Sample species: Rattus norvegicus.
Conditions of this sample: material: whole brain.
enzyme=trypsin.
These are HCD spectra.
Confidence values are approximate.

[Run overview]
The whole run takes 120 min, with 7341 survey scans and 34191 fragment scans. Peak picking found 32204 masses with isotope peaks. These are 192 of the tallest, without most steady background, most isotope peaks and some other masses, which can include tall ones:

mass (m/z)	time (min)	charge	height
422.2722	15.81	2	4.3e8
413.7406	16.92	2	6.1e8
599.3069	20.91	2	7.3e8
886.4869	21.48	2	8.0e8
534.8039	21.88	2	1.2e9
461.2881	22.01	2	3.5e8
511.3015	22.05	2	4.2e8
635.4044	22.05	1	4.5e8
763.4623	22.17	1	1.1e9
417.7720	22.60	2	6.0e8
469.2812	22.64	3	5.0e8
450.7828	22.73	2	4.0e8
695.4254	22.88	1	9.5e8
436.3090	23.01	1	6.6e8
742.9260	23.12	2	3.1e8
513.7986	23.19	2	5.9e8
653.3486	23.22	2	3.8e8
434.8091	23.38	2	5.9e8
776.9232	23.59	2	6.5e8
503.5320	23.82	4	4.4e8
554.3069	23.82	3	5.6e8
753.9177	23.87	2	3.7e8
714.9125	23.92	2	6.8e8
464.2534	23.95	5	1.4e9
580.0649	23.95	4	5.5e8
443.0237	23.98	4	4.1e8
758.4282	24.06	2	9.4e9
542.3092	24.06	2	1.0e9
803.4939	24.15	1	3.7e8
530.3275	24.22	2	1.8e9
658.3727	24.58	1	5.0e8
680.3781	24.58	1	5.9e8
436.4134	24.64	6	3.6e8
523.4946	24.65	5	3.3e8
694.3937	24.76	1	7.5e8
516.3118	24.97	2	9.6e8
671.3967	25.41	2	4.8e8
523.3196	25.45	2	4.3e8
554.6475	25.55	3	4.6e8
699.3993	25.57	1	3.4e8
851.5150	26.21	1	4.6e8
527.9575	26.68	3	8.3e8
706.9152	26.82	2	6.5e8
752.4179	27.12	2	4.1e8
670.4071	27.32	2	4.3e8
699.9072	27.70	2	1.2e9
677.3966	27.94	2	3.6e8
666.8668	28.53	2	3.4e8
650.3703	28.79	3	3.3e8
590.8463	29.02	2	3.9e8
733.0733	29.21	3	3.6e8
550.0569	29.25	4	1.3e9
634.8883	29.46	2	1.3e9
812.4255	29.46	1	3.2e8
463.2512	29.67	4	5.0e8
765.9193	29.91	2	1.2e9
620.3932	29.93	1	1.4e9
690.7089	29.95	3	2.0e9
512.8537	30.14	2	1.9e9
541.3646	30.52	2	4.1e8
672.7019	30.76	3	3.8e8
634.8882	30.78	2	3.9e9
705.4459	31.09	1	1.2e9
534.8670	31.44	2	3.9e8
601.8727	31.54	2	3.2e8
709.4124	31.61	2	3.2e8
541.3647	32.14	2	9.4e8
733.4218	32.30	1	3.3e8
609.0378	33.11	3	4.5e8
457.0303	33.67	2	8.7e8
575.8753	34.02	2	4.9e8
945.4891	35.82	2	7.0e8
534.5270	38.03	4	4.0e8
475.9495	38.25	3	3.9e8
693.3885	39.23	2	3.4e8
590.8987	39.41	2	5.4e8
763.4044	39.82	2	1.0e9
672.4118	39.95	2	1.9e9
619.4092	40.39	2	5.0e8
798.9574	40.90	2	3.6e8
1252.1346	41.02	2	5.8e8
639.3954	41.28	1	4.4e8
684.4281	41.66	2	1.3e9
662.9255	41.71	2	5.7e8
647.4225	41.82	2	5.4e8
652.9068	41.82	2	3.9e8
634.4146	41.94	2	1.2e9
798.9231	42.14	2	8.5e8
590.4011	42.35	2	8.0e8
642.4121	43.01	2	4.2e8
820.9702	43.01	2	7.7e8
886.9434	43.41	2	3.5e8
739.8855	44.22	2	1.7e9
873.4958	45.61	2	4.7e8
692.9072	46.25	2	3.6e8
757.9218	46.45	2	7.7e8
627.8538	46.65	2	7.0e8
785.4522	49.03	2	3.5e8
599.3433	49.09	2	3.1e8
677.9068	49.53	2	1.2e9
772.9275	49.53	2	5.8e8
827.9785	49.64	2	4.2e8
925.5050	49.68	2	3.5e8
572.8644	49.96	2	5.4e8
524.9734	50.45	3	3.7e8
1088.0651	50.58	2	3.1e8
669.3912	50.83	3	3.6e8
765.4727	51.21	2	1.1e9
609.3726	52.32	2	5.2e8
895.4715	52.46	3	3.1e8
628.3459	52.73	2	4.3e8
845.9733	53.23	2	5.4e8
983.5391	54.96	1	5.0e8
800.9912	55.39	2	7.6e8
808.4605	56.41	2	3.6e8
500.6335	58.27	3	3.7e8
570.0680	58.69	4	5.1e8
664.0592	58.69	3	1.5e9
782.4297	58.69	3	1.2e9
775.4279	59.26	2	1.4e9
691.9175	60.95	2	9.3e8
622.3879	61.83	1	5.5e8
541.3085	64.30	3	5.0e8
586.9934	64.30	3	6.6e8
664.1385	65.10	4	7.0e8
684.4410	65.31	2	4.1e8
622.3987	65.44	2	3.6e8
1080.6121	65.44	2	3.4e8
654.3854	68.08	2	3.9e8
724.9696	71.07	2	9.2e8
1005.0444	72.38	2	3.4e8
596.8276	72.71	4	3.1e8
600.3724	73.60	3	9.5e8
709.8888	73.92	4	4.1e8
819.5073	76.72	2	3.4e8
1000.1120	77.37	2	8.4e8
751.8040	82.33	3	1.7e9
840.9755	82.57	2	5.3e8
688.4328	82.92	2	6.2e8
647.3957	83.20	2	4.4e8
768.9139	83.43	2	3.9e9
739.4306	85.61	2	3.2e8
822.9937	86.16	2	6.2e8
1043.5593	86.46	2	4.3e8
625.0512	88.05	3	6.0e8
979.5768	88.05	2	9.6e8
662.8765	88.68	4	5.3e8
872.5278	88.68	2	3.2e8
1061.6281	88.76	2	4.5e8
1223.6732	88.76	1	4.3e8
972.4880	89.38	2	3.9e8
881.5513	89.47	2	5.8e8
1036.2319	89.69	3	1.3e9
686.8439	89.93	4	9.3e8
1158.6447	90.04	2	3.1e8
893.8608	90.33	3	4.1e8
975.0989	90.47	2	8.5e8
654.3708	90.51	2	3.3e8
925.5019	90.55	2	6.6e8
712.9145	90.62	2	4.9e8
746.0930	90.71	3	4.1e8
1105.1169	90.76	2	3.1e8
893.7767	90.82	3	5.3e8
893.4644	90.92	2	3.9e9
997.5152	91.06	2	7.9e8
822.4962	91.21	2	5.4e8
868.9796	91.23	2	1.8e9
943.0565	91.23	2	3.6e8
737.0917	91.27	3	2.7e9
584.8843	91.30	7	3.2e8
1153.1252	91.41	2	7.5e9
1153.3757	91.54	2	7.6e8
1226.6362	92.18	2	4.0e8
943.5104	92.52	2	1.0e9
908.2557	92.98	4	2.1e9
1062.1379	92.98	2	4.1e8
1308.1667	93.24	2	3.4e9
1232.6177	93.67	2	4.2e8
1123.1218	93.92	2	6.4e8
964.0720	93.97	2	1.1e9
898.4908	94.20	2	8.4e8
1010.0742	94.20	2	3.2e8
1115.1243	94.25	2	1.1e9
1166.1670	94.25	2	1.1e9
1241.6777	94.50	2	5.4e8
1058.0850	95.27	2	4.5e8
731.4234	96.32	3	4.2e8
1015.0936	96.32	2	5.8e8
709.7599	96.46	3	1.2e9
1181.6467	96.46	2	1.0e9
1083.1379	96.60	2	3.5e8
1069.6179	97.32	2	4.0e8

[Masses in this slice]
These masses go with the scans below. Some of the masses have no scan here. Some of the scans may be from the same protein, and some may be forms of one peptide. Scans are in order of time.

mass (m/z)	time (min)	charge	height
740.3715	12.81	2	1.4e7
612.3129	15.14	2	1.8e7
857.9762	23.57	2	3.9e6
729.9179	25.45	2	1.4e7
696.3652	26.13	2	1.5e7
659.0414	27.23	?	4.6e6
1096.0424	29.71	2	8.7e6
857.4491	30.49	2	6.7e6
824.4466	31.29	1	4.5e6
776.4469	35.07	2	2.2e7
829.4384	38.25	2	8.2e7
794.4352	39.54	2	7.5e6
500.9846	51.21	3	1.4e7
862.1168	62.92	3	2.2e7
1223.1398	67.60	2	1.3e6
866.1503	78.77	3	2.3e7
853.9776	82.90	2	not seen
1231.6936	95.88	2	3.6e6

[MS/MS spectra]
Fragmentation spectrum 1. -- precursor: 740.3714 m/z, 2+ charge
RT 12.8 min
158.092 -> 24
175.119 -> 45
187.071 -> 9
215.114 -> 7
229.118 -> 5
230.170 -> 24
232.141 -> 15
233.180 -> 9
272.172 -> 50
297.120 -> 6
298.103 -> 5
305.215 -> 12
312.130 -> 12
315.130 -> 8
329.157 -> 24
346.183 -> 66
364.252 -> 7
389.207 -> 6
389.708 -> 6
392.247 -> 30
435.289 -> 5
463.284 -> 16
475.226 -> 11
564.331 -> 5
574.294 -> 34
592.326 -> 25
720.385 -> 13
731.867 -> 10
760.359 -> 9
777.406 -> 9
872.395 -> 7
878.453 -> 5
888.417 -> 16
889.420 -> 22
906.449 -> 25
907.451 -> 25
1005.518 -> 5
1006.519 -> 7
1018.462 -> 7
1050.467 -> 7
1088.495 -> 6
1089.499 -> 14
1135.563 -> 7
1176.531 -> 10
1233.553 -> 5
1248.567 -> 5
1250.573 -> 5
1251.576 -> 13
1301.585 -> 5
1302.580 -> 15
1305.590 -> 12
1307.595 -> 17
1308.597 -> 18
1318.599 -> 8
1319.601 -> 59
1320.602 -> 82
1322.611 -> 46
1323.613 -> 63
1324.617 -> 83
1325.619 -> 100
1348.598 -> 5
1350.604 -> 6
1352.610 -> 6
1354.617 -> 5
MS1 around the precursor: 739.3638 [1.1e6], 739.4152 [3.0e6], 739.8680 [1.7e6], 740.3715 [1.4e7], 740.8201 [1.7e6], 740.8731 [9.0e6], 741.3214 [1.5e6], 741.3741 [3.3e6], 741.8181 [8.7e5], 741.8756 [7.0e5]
Fragment annotation:
* 175.119 = y(1)
* 232.141 = y(2)
* 346.183 = y(3)
* 475.226 = y(4)
* 574.294 = y(5)
* 760.359 = y(7)
* 888.417 = y(8)
* 1088.495 = y(10)
* 392.247 = b(1)
* 463.284 = b(2)
* 592.326 = b(3)
* 720.385 = b(4)
* 777.406 = b(5)
* 906.449 = b(6)
* 1005.518 = b(7)
* 158.092 = y(1)-NH3
* 215.114 = y(2)-NH3
* 329.157 = y(3)-NH3
* 889.420 = b(6)-NH3
* 364.252 = a(1)
* 435.289 = a(2)
* 564.331 = a(3)
* 878.453 = a(6)
* 297.120 = int. EQG-H2O
* 315.130 = int. EQG
* 305.215 = tag ion
* 907.451 = b(6) iso1
Best match: [TMTpro]-SAEQGEVENGR
Chance of being right: 99%
Competing matches: -

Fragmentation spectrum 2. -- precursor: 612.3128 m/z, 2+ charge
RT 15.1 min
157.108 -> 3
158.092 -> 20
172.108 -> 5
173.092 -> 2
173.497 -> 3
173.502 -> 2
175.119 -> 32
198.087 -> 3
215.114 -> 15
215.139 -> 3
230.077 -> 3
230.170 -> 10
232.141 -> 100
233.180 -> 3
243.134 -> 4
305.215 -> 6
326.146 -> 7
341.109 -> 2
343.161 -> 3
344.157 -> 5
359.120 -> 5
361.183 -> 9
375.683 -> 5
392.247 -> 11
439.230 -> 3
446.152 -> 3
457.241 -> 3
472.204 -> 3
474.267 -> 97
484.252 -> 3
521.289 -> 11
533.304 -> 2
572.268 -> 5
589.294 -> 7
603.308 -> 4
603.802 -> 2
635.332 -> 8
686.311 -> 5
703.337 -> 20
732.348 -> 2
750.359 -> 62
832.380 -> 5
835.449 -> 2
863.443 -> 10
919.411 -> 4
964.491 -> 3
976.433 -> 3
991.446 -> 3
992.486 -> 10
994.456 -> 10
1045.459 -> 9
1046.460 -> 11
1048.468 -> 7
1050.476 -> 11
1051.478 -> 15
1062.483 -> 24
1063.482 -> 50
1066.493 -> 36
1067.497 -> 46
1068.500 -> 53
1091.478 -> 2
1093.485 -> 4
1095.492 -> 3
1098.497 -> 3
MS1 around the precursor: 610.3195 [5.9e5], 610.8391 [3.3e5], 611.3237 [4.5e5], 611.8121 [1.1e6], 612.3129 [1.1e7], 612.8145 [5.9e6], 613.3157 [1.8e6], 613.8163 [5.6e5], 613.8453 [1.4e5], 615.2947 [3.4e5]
Fragment annotation:
* 175.119 = y(1)
* 232.141 = y(2)
* 361.183 = y(3)
* 474.267 = y(4)
* 589.294 = y(5)
* 703.337 = y(6)
* 832.380 = y(7)
* 392.247 = b(1)
* 521.289 = b(2)
* 635.332 = b(3)
* 750.359 = b(4)
* 863.443 = b(5)
* 992.486 = b(6)
* 157.108 = y(1)-H2O
* 158.092 = y(1)-NH3
* 215.114 = y(2)-NH3
* 344.157 = y(3)-NH3
* 457.241 = y(4)-NH3
* 572.268 = y(5)-NH3
* 686.311 = y(6)-NH3
* 732.348 = b(4)-H2O
* 835.449 = a(5)
* 964.491 = a(6)
* 603.308 = prec-H2O^2+
* 603.802 = prec-NH3^2+
* 215.139 = int. LE-CO
* 230.077 = int. ND
* 243.134 = int. LE
* 341.109 = int. END-H2O
* 343.161 = int. NDL
* 359.120 = int. END
* 472.204 = int. ENDL
* 305.215 = tag ion
Best match: [TMTpro]-SENDLEGR
Chance of being right: 99%
Competing matches: -

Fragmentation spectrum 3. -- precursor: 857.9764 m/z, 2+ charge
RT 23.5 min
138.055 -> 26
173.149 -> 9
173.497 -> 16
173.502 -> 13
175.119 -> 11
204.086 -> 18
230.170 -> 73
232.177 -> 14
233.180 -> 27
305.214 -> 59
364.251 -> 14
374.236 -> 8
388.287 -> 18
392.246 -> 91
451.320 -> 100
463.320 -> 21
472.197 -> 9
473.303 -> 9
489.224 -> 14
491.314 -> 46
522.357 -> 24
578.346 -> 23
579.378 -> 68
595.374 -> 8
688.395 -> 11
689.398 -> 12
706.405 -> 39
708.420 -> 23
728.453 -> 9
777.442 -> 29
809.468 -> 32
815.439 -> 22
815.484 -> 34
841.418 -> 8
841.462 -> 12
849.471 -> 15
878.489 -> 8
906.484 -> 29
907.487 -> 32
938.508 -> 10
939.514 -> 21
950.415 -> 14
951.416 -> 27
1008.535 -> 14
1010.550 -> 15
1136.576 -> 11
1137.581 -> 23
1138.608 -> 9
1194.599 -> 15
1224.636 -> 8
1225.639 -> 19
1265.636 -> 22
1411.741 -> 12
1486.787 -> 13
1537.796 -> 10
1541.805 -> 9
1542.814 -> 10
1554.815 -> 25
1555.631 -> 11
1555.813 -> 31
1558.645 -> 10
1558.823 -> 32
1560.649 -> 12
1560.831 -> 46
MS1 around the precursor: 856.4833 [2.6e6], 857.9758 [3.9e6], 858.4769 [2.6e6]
Fragment annotation:
* 451.320 = y(1)
* 522.357 = y(2)
* 579.378 = y(3)
* 708.420 = y(4)
* 809.468 = y(5)
* 938.508 = y(6)
* 1224.636 = y(9)
* 392.246 = b(1)
* 491.314 = b(2)
* 578.346 = b(3)
* 706.405 = b(4)
* 777.442 = b(5)
* 906.484 = b(6)
* 1136.576 = b(8)
* 473.303 = b(2)-H2O
* 688.395 = b(4)-H2O
* 364.251 = a(1)
* 463.320 = a(2)
* 878.489 = a(6)
* 305.214 = tag ion
* 907.487 = b(6) iso1
Best match: [TMTpro]-SVSQAETEGAK[TMTpro]
Chance of being right: 99%
Competing matches: -

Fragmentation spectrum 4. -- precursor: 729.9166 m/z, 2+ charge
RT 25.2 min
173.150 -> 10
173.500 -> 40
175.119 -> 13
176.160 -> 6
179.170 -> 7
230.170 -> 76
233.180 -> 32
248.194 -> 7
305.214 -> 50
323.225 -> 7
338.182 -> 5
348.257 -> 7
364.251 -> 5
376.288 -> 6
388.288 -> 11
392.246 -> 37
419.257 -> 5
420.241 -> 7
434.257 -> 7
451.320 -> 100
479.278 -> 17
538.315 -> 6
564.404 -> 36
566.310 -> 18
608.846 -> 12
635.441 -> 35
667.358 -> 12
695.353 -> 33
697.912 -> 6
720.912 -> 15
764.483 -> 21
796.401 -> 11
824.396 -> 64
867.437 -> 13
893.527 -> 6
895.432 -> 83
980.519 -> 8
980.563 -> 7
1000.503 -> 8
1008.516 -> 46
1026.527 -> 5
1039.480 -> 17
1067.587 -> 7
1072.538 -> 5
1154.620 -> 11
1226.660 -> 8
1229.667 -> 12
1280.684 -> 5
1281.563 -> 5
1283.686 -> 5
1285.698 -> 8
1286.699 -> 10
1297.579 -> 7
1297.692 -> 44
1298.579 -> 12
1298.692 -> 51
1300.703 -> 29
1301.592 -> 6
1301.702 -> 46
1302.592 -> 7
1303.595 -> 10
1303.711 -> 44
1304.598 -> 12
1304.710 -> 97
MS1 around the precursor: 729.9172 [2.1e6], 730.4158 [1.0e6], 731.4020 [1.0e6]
Fragment annotation:
* 451.320 = y(1)
* 564.404 = y(2)
* 635.441 = y(3)
* 764.483 = y(4)
* 893.527 = y(5)
* 980.563 = y(6)
* 1067.587 = y(7)
* 392.246 = b(1)
* 479.278 = b(2)
* 566.310 = b(3)
* 695.353 = b(4)
* 824.396 = b(5)
* 895.432 = b(6)
* 1008.516 = b(7)
* 364.251 = a(1)
* 538.315 = a(3)
* 667.358 = a(4)
* 796.401 = a(5)
* 867.437 = a(6)
* 980.519 = a(7)
* 720.912 = prec-H2O^2+
* 305.214 = tag ion
Best match: [TMTpro]-SSSEEALK[TMTpro]
Chance of being right: 99%
Competing matches: -

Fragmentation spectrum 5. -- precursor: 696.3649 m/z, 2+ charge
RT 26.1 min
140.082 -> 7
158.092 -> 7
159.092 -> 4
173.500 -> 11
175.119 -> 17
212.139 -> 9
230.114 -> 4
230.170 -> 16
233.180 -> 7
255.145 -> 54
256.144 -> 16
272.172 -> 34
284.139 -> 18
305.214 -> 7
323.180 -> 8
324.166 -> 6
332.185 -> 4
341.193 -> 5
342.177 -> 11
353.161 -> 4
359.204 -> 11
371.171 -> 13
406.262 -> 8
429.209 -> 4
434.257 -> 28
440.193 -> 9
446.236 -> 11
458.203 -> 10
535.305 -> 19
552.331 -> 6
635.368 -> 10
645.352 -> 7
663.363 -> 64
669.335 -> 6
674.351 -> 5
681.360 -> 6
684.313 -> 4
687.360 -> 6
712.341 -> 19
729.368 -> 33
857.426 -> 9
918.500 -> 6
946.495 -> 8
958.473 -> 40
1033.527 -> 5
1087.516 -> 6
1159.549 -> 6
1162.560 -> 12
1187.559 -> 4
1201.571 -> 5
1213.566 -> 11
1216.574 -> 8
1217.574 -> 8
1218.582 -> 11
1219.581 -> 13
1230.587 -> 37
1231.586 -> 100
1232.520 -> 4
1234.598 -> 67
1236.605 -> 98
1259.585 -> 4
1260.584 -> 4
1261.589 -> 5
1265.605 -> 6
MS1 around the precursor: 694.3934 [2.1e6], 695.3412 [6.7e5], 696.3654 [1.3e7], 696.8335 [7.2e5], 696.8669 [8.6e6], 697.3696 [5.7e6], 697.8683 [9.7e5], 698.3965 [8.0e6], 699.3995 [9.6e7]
Fragment annotation:
* 175.119 = y(1)
* 272.172 = y(2)
* 359.204 = y(3)
* 446.236 = y(4)
* 729.368 = y(6)
* 857.426 = y(7)
* 958.473 = y(8)
* 434.257 = b(1)
* 535.305 = b(2)
* 663.363 = b(3)
* 946.495 = b(5)
* 1033.527 = b(6)
* 158.092 = y(1)-NH3
* 255.145 = y(2)-NH3
* 341.193 = y(3)-H2O
* 342.177 = y(3)-NH3
* 712.341 = y(6)-NH3
* 645.352 = b(3)-H2O
* 406.262 = a(1)
* 635.368 = a(3)
* 918.500 = a(5)
* 687.360 = prec-H2O^2+
* 230.114 = int. TQ
* 256.144 = int. PW-CO
* 284.139 = int. PW
* 353.161 = int. PWS-H2O
* 371.171 = int. PWS
* 458.203 = int. PWSS
* 159.092 = imm. W
* 305.214 = tag ion
Best match: [TMTpro]-ETQPWSSPR
Chance of being right: 99%
Competing matches: -

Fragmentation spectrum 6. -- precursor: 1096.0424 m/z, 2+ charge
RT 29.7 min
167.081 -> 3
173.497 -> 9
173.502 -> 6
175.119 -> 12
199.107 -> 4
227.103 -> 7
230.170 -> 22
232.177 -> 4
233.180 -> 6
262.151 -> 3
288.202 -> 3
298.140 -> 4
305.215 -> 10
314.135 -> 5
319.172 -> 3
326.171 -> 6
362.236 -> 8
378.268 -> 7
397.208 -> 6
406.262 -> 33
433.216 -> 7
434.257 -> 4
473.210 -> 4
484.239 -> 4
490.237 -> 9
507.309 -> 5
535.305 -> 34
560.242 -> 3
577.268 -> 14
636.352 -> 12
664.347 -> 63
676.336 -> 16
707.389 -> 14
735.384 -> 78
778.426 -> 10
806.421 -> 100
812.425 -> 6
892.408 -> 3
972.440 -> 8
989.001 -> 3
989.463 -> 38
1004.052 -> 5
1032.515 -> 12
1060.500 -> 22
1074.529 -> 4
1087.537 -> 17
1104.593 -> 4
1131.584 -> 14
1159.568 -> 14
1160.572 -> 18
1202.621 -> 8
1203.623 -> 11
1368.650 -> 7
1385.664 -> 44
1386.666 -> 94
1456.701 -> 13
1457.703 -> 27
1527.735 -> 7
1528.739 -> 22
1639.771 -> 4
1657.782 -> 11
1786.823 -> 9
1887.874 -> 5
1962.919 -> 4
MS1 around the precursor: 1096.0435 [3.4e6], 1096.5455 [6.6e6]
Fragment annotation:
* 175.119 = y(1)
* 262.151 = y(2)
* 319.172 = y(3)
* 433.216 = y(5)
* 490.237 = y(6)
* 577.268 = y(7)
* 676.336 = y(8)
* 892.408 = y(10)
* 989.463 = y(11)
* 1060.500 = y(12)
* 1159.568 = y(13)
* 1385.664 = y(15)
* 1456.701 = y(16)
* 1527.735 = y(17)
* 406.262 = b(1)
* 535.305 = b(2)
* 664.347 = b(3)
* 735.384 = b(4)
* 806.421 = b(5)
* 1032.515 = b(7)
* 1131.584 = b(8)
* 1202.621 = b(9)
* 473.210 = y(6)-NH3
* 560.242 = y(7)-NH3
* 972.440 = y(11)-NH3
* 1368.650 = y(15)-NH3
* 378.268 = a(1)
* 507.309 = a(2)
* 636.352 = a(3)
* 707.389 = a(4)
* 778.426 = a(5)
* 1087.537 = prec-NH3^2+
* 199.107 = int. PE-CO
* 227.103 = int. PE
* 298.140 = int. APE
* 314.135 = int. PSE
* 326.171 = int. PEV
* 397.208 = int. APEV
* 305.215 = tag ion
* 1160.572 = y(13) iso1
* 1203.623 = b(9) iso1
Best match: [TMTpro]-TEEAAPEVAPSEVSGGGGSR
Chance of being right: 99%
Competing matches: -

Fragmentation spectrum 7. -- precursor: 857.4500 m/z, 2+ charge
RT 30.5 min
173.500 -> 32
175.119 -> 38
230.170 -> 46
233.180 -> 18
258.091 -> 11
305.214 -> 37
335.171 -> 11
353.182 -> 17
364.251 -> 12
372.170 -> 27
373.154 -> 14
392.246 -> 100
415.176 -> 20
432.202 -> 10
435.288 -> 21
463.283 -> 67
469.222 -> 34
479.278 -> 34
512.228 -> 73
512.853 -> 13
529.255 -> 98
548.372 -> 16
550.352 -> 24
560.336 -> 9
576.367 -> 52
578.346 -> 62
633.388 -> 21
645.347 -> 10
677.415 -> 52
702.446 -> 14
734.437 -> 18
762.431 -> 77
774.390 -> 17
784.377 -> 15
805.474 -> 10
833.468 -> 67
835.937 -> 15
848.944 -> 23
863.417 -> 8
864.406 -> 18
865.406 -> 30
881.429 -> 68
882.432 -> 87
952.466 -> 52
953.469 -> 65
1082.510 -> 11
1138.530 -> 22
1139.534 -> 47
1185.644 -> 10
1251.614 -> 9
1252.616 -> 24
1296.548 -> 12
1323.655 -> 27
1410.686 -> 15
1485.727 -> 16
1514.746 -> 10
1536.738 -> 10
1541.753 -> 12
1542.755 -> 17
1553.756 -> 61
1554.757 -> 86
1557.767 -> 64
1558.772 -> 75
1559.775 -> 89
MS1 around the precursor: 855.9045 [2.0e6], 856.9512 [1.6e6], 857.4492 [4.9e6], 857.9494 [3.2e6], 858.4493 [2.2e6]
Fragment annotation:
* 175.119 = y(1)
* 432.202 = y(3)
* 529.255 = y(4)
* 784.377 = y(7)
* 881.429 = y(8)
* 952.466 = y(9)
* 1138.530 = y(11)
* 1251.614 = y(12)
* 392.246 = b(1)
* 463.283 = b(2)
* 576.367 = b(3)
* 633.388 = b(4)
* 762.431 = b(5)
* 833.468 = b(6)
* 1185.644 = b(10)
* 415.176 = y(3)-NH3
* 512.228 = y(4)-NH3
* 863.417 = y(8)-H2O
* 864.406 = y(8)-NH3
* 364.251 = a(1)
* 435.288 = a(2)
* 548.372 = a(3)
* 734.437 = a(5)
* 805.474 = a(6)
* 258.091 = int. PC[Carbamidomethyl]
* 353.182 = int. PPGT
* 305.214 = tag ion
Best match: [TMTpro]-SALGEAPPGTPPC[Carbamidomethyl]R
Chance of being right: 99%
Competing matches: -

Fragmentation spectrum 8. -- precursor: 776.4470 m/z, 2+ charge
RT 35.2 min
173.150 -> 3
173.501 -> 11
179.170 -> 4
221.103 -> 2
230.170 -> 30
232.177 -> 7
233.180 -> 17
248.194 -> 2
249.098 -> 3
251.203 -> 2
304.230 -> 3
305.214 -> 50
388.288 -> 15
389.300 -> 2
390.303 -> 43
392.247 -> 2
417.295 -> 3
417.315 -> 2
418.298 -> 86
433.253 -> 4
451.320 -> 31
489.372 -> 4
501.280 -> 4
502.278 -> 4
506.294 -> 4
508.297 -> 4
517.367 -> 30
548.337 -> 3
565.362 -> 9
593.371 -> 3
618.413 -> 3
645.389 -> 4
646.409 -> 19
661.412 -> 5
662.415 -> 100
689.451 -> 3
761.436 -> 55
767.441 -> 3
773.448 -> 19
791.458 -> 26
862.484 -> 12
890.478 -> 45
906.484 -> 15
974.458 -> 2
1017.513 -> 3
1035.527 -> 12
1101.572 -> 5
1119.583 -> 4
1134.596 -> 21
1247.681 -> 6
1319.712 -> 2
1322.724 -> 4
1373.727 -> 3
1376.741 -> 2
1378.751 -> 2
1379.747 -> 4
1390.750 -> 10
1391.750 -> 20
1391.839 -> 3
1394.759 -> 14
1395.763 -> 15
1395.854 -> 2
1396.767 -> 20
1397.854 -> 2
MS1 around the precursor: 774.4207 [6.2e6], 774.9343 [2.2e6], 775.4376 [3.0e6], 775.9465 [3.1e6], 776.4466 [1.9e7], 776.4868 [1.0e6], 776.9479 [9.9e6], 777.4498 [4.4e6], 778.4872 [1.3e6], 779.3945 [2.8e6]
Fragment annotation:
* 451.320 = y(1)
* 565.362 = y(2)
* 662.415 = y(3)
* 791.458 = y(4)
* 906.484 = y(5)
* 1035.527 = y(6)
* 1134.596 = y(7)
* 418.298 = b(1)
* 517.367 = b(2)
* 646.409 = b(3)
* 761.436 = b(4)
* 890.478 = b(5)
* 1101.572 = b(7)
* 548.337 = y(2)-NH3
* 645.389 = y(3)-NH3
* 773.448 = y(4)-H2O
* 1017.513 = y(6)-H2O
* 390.303 = a(1)
* 489.372 = a(2)
* 618.413 = a(3)
* 862.484 = a(5)
* 767.441 = prec-H2O^2+
* 305.214 = tag ion
Best match: [TMTpro]-IVEDEPNK[TMTpro]
Chance of being right: 99%
Competing matches: -

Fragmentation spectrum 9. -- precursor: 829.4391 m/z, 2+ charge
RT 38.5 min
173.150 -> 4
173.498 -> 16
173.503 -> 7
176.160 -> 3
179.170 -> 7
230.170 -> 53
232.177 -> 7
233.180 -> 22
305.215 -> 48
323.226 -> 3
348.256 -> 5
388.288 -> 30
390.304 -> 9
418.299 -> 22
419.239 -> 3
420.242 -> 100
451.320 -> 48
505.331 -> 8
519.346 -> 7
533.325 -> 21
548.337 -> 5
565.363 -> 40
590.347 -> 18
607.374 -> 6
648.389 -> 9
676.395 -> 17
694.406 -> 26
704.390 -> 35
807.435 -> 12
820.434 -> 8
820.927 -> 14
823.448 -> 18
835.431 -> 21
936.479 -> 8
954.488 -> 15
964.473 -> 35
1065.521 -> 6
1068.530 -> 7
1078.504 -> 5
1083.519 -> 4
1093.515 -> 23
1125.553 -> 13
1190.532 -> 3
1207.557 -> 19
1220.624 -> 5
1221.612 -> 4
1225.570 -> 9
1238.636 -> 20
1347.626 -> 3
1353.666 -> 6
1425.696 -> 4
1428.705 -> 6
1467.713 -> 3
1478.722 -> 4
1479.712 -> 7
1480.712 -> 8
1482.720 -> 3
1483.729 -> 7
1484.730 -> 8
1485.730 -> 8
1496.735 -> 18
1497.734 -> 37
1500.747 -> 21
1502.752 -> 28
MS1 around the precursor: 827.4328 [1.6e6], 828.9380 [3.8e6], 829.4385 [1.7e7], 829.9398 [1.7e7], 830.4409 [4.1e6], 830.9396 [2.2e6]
Fragment annotation:
* 451.320 = y(1)
* 565.363 = y(2)
* 694.406 = y(3)
* 823.448 = y(4)
* 954.488 = y(5)
* 1068.530 = y(6)
* 1125.553 = y(7)
* 1238.636 = y(8)
* 420.242 = b(1)
* 533.325 = b(2)
* 590.347 = b(3)
* 704.390 = b(4)
* 835.431 = b(5)
* 964.473 = b(6)
* 1093.515 = b(7)
* 1207.557 = b(8)
* 548.337 = y(2)-NH3
* 676.395 = y(3)-H2O
* 936.479 = y(5)-H2O
* 1220.624 = y(8)-H2O
* 1221.612 = y(8)-NH3
* 1190.532 = b(8)-NH3
* 505.331 = a(2)
* 807.435 = a(5)
* 1065.521 = a(7)
* 820.434 = prec-H2O^2+
* 820.927 = prec-NH3^2+
* 305.215 = tag ion
Best match: [TMTpro]-DLGNMEENK[TMTpro]
Chance of being right: 99%
Competing matches: -

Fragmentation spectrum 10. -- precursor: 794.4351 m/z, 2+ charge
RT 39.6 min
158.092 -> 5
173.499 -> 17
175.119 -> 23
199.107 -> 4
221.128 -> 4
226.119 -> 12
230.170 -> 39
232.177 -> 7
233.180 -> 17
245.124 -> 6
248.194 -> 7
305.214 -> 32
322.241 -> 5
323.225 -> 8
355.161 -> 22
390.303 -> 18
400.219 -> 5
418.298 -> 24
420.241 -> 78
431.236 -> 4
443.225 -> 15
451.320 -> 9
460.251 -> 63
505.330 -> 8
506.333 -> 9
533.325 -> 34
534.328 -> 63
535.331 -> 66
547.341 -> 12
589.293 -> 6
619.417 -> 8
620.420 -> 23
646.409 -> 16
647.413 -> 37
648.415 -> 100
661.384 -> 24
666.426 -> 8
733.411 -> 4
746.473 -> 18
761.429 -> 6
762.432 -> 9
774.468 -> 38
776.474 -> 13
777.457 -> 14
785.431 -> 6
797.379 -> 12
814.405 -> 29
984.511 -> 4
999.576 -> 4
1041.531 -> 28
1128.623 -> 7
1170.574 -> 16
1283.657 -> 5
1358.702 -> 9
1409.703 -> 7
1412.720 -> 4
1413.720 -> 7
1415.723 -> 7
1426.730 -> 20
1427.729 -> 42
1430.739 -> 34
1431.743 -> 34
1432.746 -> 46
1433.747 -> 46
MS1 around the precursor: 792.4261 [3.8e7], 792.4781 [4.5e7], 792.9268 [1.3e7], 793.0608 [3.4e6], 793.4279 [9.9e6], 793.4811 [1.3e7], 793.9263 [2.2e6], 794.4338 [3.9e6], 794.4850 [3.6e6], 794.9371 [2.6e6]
Fragment annotation:
* 175.119 = y(1)
* 460.251 = y(4)
* 589.293 = y(5)
* 814.405 = y(7)
* 984.511 = y(9)
* 1041.531 = y(10)
* 1170.574 = y(11)
* 418.298 = b(1)
* 547.341 = b(2)
* 661.384 = b(4)
* 774.468 = b(5)
* 999.576 = b(7)
* 1128.623 = b(8)
* 158.092 = y(1)-NH3
* 245.124 = y(2)-NH3
* 443.225 = y(4)-NH3
* 797.379 = y(7)-NH3
* 390.303 = a(1)
* 746.473 = a(5)
* 785.431 = prec-H2O^2+
* 355.161 = int. PQE
* 305.214 = tag ion
Best match: [TMTpro]-LEGGLPQEPTSR
Chance of being right: 99%
Competing matches: -

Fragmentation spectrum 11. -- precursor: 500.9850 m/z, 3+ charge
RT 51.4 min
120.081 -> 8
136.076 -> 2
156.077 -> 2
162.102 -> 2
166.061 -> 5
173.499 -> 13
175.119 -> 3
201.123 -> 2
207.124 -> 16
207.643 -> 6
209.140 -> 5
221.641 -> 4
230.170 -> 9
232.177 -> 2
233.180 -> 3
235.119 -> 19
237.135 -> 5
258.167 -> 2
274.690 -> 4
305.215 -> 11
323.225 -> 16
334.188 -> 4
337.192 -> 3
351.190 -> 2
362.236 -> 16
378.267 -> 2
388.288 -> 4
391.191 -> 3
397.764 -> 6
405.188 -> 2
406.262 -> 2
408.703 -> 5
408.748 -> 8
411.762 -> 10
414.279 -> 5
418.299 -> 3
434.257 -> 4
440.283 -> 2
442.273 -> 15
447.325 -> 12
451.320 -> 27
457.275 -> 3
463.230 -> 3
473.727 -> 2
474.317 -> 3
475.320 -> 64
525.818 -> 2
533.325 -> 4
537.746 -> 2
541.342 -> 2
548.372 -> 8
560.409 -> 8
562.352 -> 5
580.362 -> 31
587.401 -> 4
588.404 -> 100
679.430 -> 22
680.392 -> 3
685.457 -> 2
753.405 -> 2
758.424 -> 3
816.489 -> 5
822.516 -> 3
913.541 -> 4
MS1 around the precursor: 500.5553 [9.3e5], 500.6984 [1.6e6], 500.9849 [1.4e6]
Fragment annotation:
* 451.320 = y(1)
* 580.362 = y(2)
* 679.430 = y(3)
* 816.489 = y(4)
* 408.748 = y(4)^2+
* 913.541 = y(5)
* 457.275 = y(5)^2+
* 362.236 = b(1)
* 475.320 = b(2)
* 588.404 = b(3)
* 685.457 = b(4)
* 822.516 = b(5)
* 411.762 = b(5)^2+
* 525.818 = b(7)^2+
* 562.352 = y(2)-H2O
* 447.325 = a(2)
* 560.409 = a(3)
* 207.124 = int. PH-CO
* 209.140 = int. HV-CO
* 235.119 = int. PH
* 237.135 = int. HV
* 334.188 = int. PHV
* 463.230 = int. PHVE
* 305.215 = tag ion
Best match: [TMTpro]-GLLPHVEK[TMTpro]
Chance of being right: 99%
Competing matches: -

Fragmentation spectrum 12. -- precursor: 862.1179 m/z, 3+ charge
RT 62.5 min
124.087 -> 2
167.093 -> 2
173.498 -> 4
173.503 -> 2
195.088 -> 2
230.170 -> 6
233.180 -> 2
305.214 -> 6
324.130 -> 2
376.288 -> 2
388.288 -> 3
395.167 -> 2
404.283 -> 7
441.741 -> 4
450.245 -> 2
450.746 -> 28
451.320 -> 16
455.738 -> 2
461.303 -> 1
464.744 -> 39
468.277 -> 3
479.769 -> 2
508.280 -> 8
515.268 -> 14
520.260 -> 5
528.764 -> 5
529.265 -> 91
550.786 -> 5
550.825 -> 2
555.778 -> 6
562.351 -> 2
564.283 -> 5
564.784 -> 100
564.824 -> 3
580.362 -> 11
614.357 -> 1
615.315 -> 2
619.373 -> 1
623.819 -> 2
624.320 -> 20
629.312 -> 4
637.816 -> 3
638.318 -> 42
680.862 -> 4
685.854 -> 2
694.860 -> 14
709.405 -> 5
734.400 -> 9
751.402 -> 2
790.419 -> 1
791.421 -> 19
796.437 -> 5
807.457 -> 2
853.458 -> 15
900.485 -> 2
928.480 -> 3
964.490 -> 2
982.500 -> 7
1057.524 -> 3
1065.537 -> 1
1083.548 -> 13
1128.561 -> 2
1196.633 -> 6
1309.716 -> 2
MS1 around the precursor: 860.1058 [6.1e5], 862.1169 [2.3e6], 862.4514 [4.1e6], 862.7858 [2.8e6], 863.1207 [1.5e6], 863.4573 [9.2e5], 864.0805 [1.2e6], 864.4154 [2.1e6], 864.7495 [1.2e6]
Fragment annotation:
* 451.320 = y(1)
* 580.362 = y(2)
* 709.405 = y(3)
* 796.437 = y(4)
* 853.458 = y(5)
* 982.500 = y(6)
* 1083.548 = y(7)
* 1196.633 = y(8)
* 1309.716 = y(9)
* 404.283 = b(1)
* 461.303 = b(2)
* 619.373 = b(4)
* 734.400 = b(5)
* 791.421 = b(6)
* 928.480 = b(7)
* 464.744 = b(7)^2+
* 1057.524 = b(8)
* 529.265 = b(8)^2+
* 1128.561 = b(9)
* 564.784 = b(9)^2+
* 638.318 = b(10)^2+
* 694.860 = b(11)^2+
* 751.402 = b(12)^2+
* 562.351 = y(2)-H2O
* 964.490 = y(6)-H2O
* 1065.537 = y(7)-H2O
* 455.738 = b(7)-H2O^2+
* 520.260 = b(8)-H2O^2+
* 555.778 = b(9)-H2O^2+
* 629.312 = b(10)-H2O^2+
* 685.854 = b(11)-H2O^2+
* 376.288 = a(1)
* 900.485 = a(7)
* 167.093 = int. GH-CO
* 195.088 = int. GH
* 324.130 = int. GHE
* 395.167 = int. GHEA
* 305.214 = tag ion
Best match: [TMTpro]-VGGTDGHEAFLLTEGSEEK[TMTpro]
Chance of being right: 99%
Competing matches: -

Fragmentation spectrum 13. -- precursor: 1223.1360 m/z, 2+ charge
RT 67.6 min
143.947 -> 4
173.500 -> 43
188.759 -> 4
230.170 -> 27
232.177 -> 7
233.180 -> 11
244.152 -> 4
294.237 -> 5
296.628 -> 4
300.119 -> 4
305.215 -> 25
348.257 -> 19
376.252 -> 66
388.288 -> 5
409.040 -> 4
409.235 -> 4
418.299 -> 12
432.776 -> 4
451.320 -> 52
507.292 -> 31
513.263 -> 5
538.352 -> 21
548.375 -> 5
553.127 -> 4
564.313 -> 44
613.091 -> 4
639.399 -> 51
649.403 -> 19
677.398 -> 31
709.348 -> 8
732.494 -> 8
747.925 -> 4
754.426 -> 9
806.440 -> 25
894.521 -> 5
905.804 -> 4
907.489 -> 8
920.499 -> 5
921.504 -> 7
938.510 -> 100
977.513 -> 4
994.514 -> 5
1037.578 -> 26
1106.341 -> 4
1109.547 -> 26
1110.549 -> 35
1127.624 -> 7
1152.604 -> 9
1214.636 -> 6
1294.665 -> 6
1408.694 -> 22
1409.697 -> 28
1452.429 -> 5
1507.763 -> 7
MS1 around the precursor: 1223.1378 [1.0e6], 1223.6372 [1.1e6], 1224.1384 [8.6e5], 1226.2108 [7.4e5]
Fragment annotation:
* 451.320 = y(1)
* 538.352 = y(2)
* 639.399 = y(3)
* 754.426 = y(4)
* 938.510 = y(6)
* 1037.578 = y(7)
* 1152.604 = y(8)
* 376.252 = b(1)
* 507.292 = b(2)
* 564.313 = b(3)
* 677.398 = b(4)
* 806.440 = b(5)
* 907.489 = b(6)
* 994.514 = b(7)
* 1109.547 = b(8)
* 1408.694 = b(11)
* 1507.763 = b(12)
* 920.499 = y(6)-H2O
* 348.257 = a(1)
* 649.403 = a(4)
* 300.119 = int. PSD
* 305.215 = tag ion
* 1110.549 = b(8) iso1
* 1409.697 = b(11) iso1
Best match: [TMTpro]-AMGIETSDIADVPSDTSK[TMTpro]
Chance of being right: 99%
Competing matches: -

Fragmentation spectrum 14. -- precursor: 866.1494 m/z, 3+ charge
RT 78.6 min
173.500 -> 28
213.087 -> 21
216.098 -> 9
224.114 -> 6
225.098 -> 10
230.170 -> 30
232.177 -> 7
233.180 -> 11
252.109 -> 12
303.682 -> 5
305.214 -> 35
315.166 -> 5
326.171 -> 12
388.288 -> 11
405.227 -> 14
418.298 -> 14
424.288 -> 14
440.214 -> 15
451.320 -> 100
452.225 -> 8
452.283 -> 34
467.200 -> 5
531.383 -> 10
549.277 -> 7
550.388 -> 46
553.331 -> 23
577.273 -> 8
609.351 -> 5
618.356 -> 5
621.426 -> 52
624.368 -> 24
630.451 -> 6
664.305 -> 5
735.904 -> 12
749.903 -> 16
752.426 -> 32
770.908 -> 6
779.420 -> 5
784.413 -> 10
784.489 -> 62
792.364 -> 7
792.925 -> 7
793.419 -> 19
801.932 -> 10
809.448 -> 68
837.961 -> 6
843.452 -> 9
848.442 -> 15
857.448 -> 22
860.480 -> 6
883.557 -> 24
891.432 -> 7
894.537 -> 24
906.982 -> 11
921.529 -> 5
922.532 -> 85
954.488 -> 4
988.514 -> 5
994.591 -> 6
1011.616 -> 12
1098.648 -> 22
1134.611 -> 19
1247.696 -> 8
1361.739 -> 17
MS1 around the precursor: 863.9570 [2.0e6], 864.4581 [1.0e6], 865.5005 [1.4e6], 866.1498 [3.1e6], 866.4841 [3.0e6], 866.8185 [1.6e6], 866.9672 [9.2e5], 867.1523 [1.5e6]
Fragment annotation:
* 451.320 = y(1)
* 550.388 = y(2)
* 621.426 = y(3)
* 784.489 = y(4)
* 883.557 = y(5)
* 1011.616 = y(6)
* 1098.648 = y(7)
* 618.356 = y(8)^2+
* 837.961 = y(12)^2+
* 452.283 = b(1)
* 553.331 = b(2)
* 624.368 = b(3)
* 752.426 = b(4)
* 809.448 = b(5)
* 922.532 = b(6)
* 1134.611 = b(8)
* 1247.696 = b(9)
* 1361.739 = b(10)
* 749.903 = b(11)^2+
* 793.419 = b(12)^2+
* 857.448 = b(13)^2+
* 906.982 = b(14)^2+
* 988.514 = b(15)^2+
* 994.591 = y(6)-NH3
* 609.351 = y(8)-H2O^2+
* 784.413 = b(12)-H2O^2+
* 848.442 = b(13)-H2O^2+
* 424.288 = a(1)
* 894.537 = a(6)
* 860.480 = prec-NH3^3+
* 213.087 = int. PD
* 216.098 = int. SQ
* 224.114 = int. NH-CO
* 225.098 = int. HS
* 252.109 = int. NH
* 315.166 = int. SQV
* 326.171 = int. LPD
* 440.214 = int. PDLN
* 452.225 = int. LNHS
* 467.200 = int. NHSQ
* 577.273 = int. PDLNH
* 664.305 = int. PDLNHS
* 305.214 = tag ion
Best match: [TMTpro]-FTAQGLPDLNHSQVYAVK[TMTpro]
Chance of being right: 99%
Competing matches: -

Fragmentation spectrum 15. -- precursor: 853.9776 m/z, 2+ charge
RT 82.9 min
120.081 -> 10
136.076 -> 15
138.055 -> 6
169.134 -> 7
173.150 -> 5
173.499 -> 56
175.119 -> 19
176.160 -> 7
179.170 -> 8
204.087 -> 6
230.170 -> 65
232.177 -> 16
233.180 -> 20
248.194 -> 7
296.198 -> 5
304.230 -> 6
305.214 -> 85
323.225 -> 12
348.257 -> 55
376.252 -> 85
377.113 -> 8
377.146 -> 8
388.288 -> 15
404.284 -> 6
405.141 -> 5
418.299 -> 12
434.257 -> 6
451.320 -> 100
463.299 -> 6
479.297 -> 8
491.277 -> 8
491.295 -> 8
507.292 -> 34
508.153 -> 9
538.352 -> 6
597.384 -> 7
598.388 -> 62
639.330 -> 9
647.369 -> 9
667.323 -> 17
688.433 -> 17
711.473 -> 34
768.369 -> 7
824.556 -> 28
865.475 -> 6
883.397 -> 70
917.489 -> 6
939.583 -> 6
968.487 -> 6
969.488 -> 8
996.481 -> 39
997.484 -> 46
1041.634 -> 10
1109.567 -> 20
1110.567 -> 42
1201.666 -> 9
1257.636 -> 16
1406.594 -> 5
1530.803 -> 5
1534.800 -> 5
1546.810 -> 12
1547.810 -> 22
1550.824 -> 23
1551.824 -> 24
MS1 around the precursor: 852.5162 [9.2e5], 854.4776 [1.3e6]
Fragment annotation:
* 451.320 = y(1)
* 598.388 = y(2)
* 711.473 = y(3)
* 824.556 = y(4)
* 939.583 = y(5)
* 376.252 = b(1)
* 507.292 = b(2)
* 667.323 = b(3)
* 768.369 = b(4)
* 883.397 = b(5)
* 996.481 = b(6)
* 1109.567 = b(7)
* 348.257 = a(1)
* 479.297 = a(2)
* 639.330 = a(3)
* 968.487 = a(6)
* 377.113 = int. C[Carbamidomethyl]TD
* 508.153 = int. MC[Carbamidomethyl]TD
* 120.081 = imm. F
* 305.214 = tag ion
* 997.484 = b(6) iso1
Best match: [TMTpro]-AMC[Carbamidomethyl]TDILFK[TMTpro]
Chance of being right: 99%
Competing matches: -

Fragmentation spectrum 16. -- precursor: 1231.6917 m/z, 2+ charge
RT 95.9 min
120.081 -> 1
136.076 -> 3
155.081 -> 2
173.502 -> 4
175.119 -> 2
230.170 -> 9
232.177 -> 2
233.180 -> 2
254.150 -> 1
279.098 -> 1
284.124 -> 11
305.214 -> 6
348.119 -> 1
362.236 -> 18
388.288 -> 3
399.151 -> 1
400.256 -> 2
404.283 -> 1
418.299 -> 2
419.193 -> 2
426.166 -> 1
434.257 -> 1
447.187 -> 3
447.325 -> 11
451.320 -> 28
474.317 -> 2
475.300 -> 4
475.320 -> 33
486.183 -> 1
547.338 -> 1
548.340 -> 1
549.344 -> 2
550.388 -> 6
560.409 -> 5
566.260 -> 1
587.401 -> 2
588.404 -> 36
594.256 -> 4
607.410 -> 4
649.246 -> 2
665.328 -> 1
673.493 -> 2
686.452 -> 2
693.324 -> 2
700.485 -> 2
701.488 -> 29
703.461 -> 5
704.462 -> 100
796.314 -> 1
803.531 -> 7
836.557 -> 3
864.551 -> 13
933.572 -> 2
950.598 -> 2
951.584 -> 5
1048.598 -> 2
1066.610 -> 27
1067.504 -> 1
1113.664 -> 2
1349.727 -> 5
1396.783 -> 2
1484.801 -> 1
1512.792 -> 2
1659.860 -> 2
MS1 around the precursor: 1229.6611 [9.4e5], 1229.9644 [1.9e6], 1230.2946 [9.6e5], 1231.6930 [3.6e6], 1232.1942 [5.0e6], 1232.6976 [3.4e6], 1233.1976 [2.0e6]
Fragment annotation:
* 451.320 = y(1)
* 550.388 = y(2)
* 607.410 = y(3)
* 704.462 = y(4)
* 803.531 = y(5)
* 950.598 = y(6)
* 1113.664 = y(7)
* 1396.783 = y(10)
* 362.236 = b(1)
* 475.320 = b(2)
* 588.404 = b(3)
* 701.488 = b(4)
* 864.551 = b(5)
* 951.584 = b(6)
* 1066.610 = b(7)
* 1349.727 = b(10)
* 1512.792 = b(11)
* 1659.860 = b(12)
* 686.452 = y(4)-H2O
* 933.572 = b(6)-H2O
* 1048.598 = b(7)-H2O
* 447.325 = a(2)
* 560.409 = a(3)
* 673.493 = a(4)
* 836.557 = a(5)
* 1484.801 = a(11)
* 155.081 = int. PG
* 254.150 = int. VPG
* 279.098 = int. DY
* 284.124 = int. DPA
* 399.151 = int. DPAD
* 426.166 = int. DYF
* 447.187 = int. PADY
* 594.256 = int. PADYF
* 693.324 = int. PADYFV
* 120.081 = imm. F
* 136.076 = imm. Y
* 305.214 = tag ion
Best match: [TMTpro]-GIILYSDPADYFVPGVK[TMTpro]
Chance of being right: 99%
Competing matches: -

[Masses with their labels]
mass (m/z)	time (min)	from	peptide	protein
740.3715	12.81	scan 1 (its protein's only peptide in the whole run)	[TMTpro]-SAEQGEVENGR	Trappc6b (rests on one peptide)
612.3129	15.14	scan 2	[TMTpro]-SENDLEGR	Plcb4
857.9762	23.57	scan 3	[TMTpro]-SVSQAETEGAK[TMTpro]	Gcc2
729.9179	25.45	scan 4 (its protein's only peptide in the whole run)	[TMTpro]-SSSEEALK[TMTpro]	Ciapin1 (rests on one peptide)
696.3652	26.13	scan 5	[TMTpro]-ETQPWSSPR	Nf1
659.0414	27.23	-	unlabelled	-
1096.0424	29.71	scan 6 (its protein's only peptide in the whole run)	[TMTpro]-TEEAAPEVAPSEVSGGGGSR	Cntn3 (rests on one peptide)
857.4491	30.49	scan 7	[TMTpro]-SALGEAPPGTPPC[Carbamidomethyl]R	Zfp428
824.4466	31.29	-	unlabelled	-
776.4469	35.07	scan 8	[TMTpro]-IVEDEPNK[TMTpro]	Cse1l
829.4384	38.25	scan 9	[TMTpro]-DLGNMEENK[TMTpro]	Alcam
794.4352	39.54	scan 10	[TMTpro]-LEGGLPQEPTSR	Add1
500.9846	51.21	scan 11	[TMTpro]-GLLPHVEK[TMTpro]	Trappc8
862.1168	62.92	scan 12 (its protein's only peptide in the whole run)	[TMTpro]-VGGTDGHEAFLLTEGSEEK[TMTpro]	Mfn2 (rests on one peptide)
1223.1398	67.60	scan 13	[TMTpro]-AMGIETSDIADVPSDTSK[TMTpro]	Plcb4
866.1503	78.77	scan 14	[TMTpro]-FTAQGLPDLNHSQVYAVK[TMTpro]	Upf1
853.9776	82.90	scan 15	[TMTpro]-AMC[Carbamidomethyl]TDILFK[TMTpro]	Plcb4
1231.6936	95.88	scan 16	[TMTpro]-GIILYSDPADYFVPGVK[TMTpro]	Folh1

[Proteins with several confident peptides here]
- Scans 2, 13 and 15: 3 peptides of 1-phosphatidylinositol 4,5-bisphosphate phosphodiesterase beta-4 (Plcb4, Q9QW07). These scans cover residues 89-96, 378-386 and 854-871 of its 1175 residues.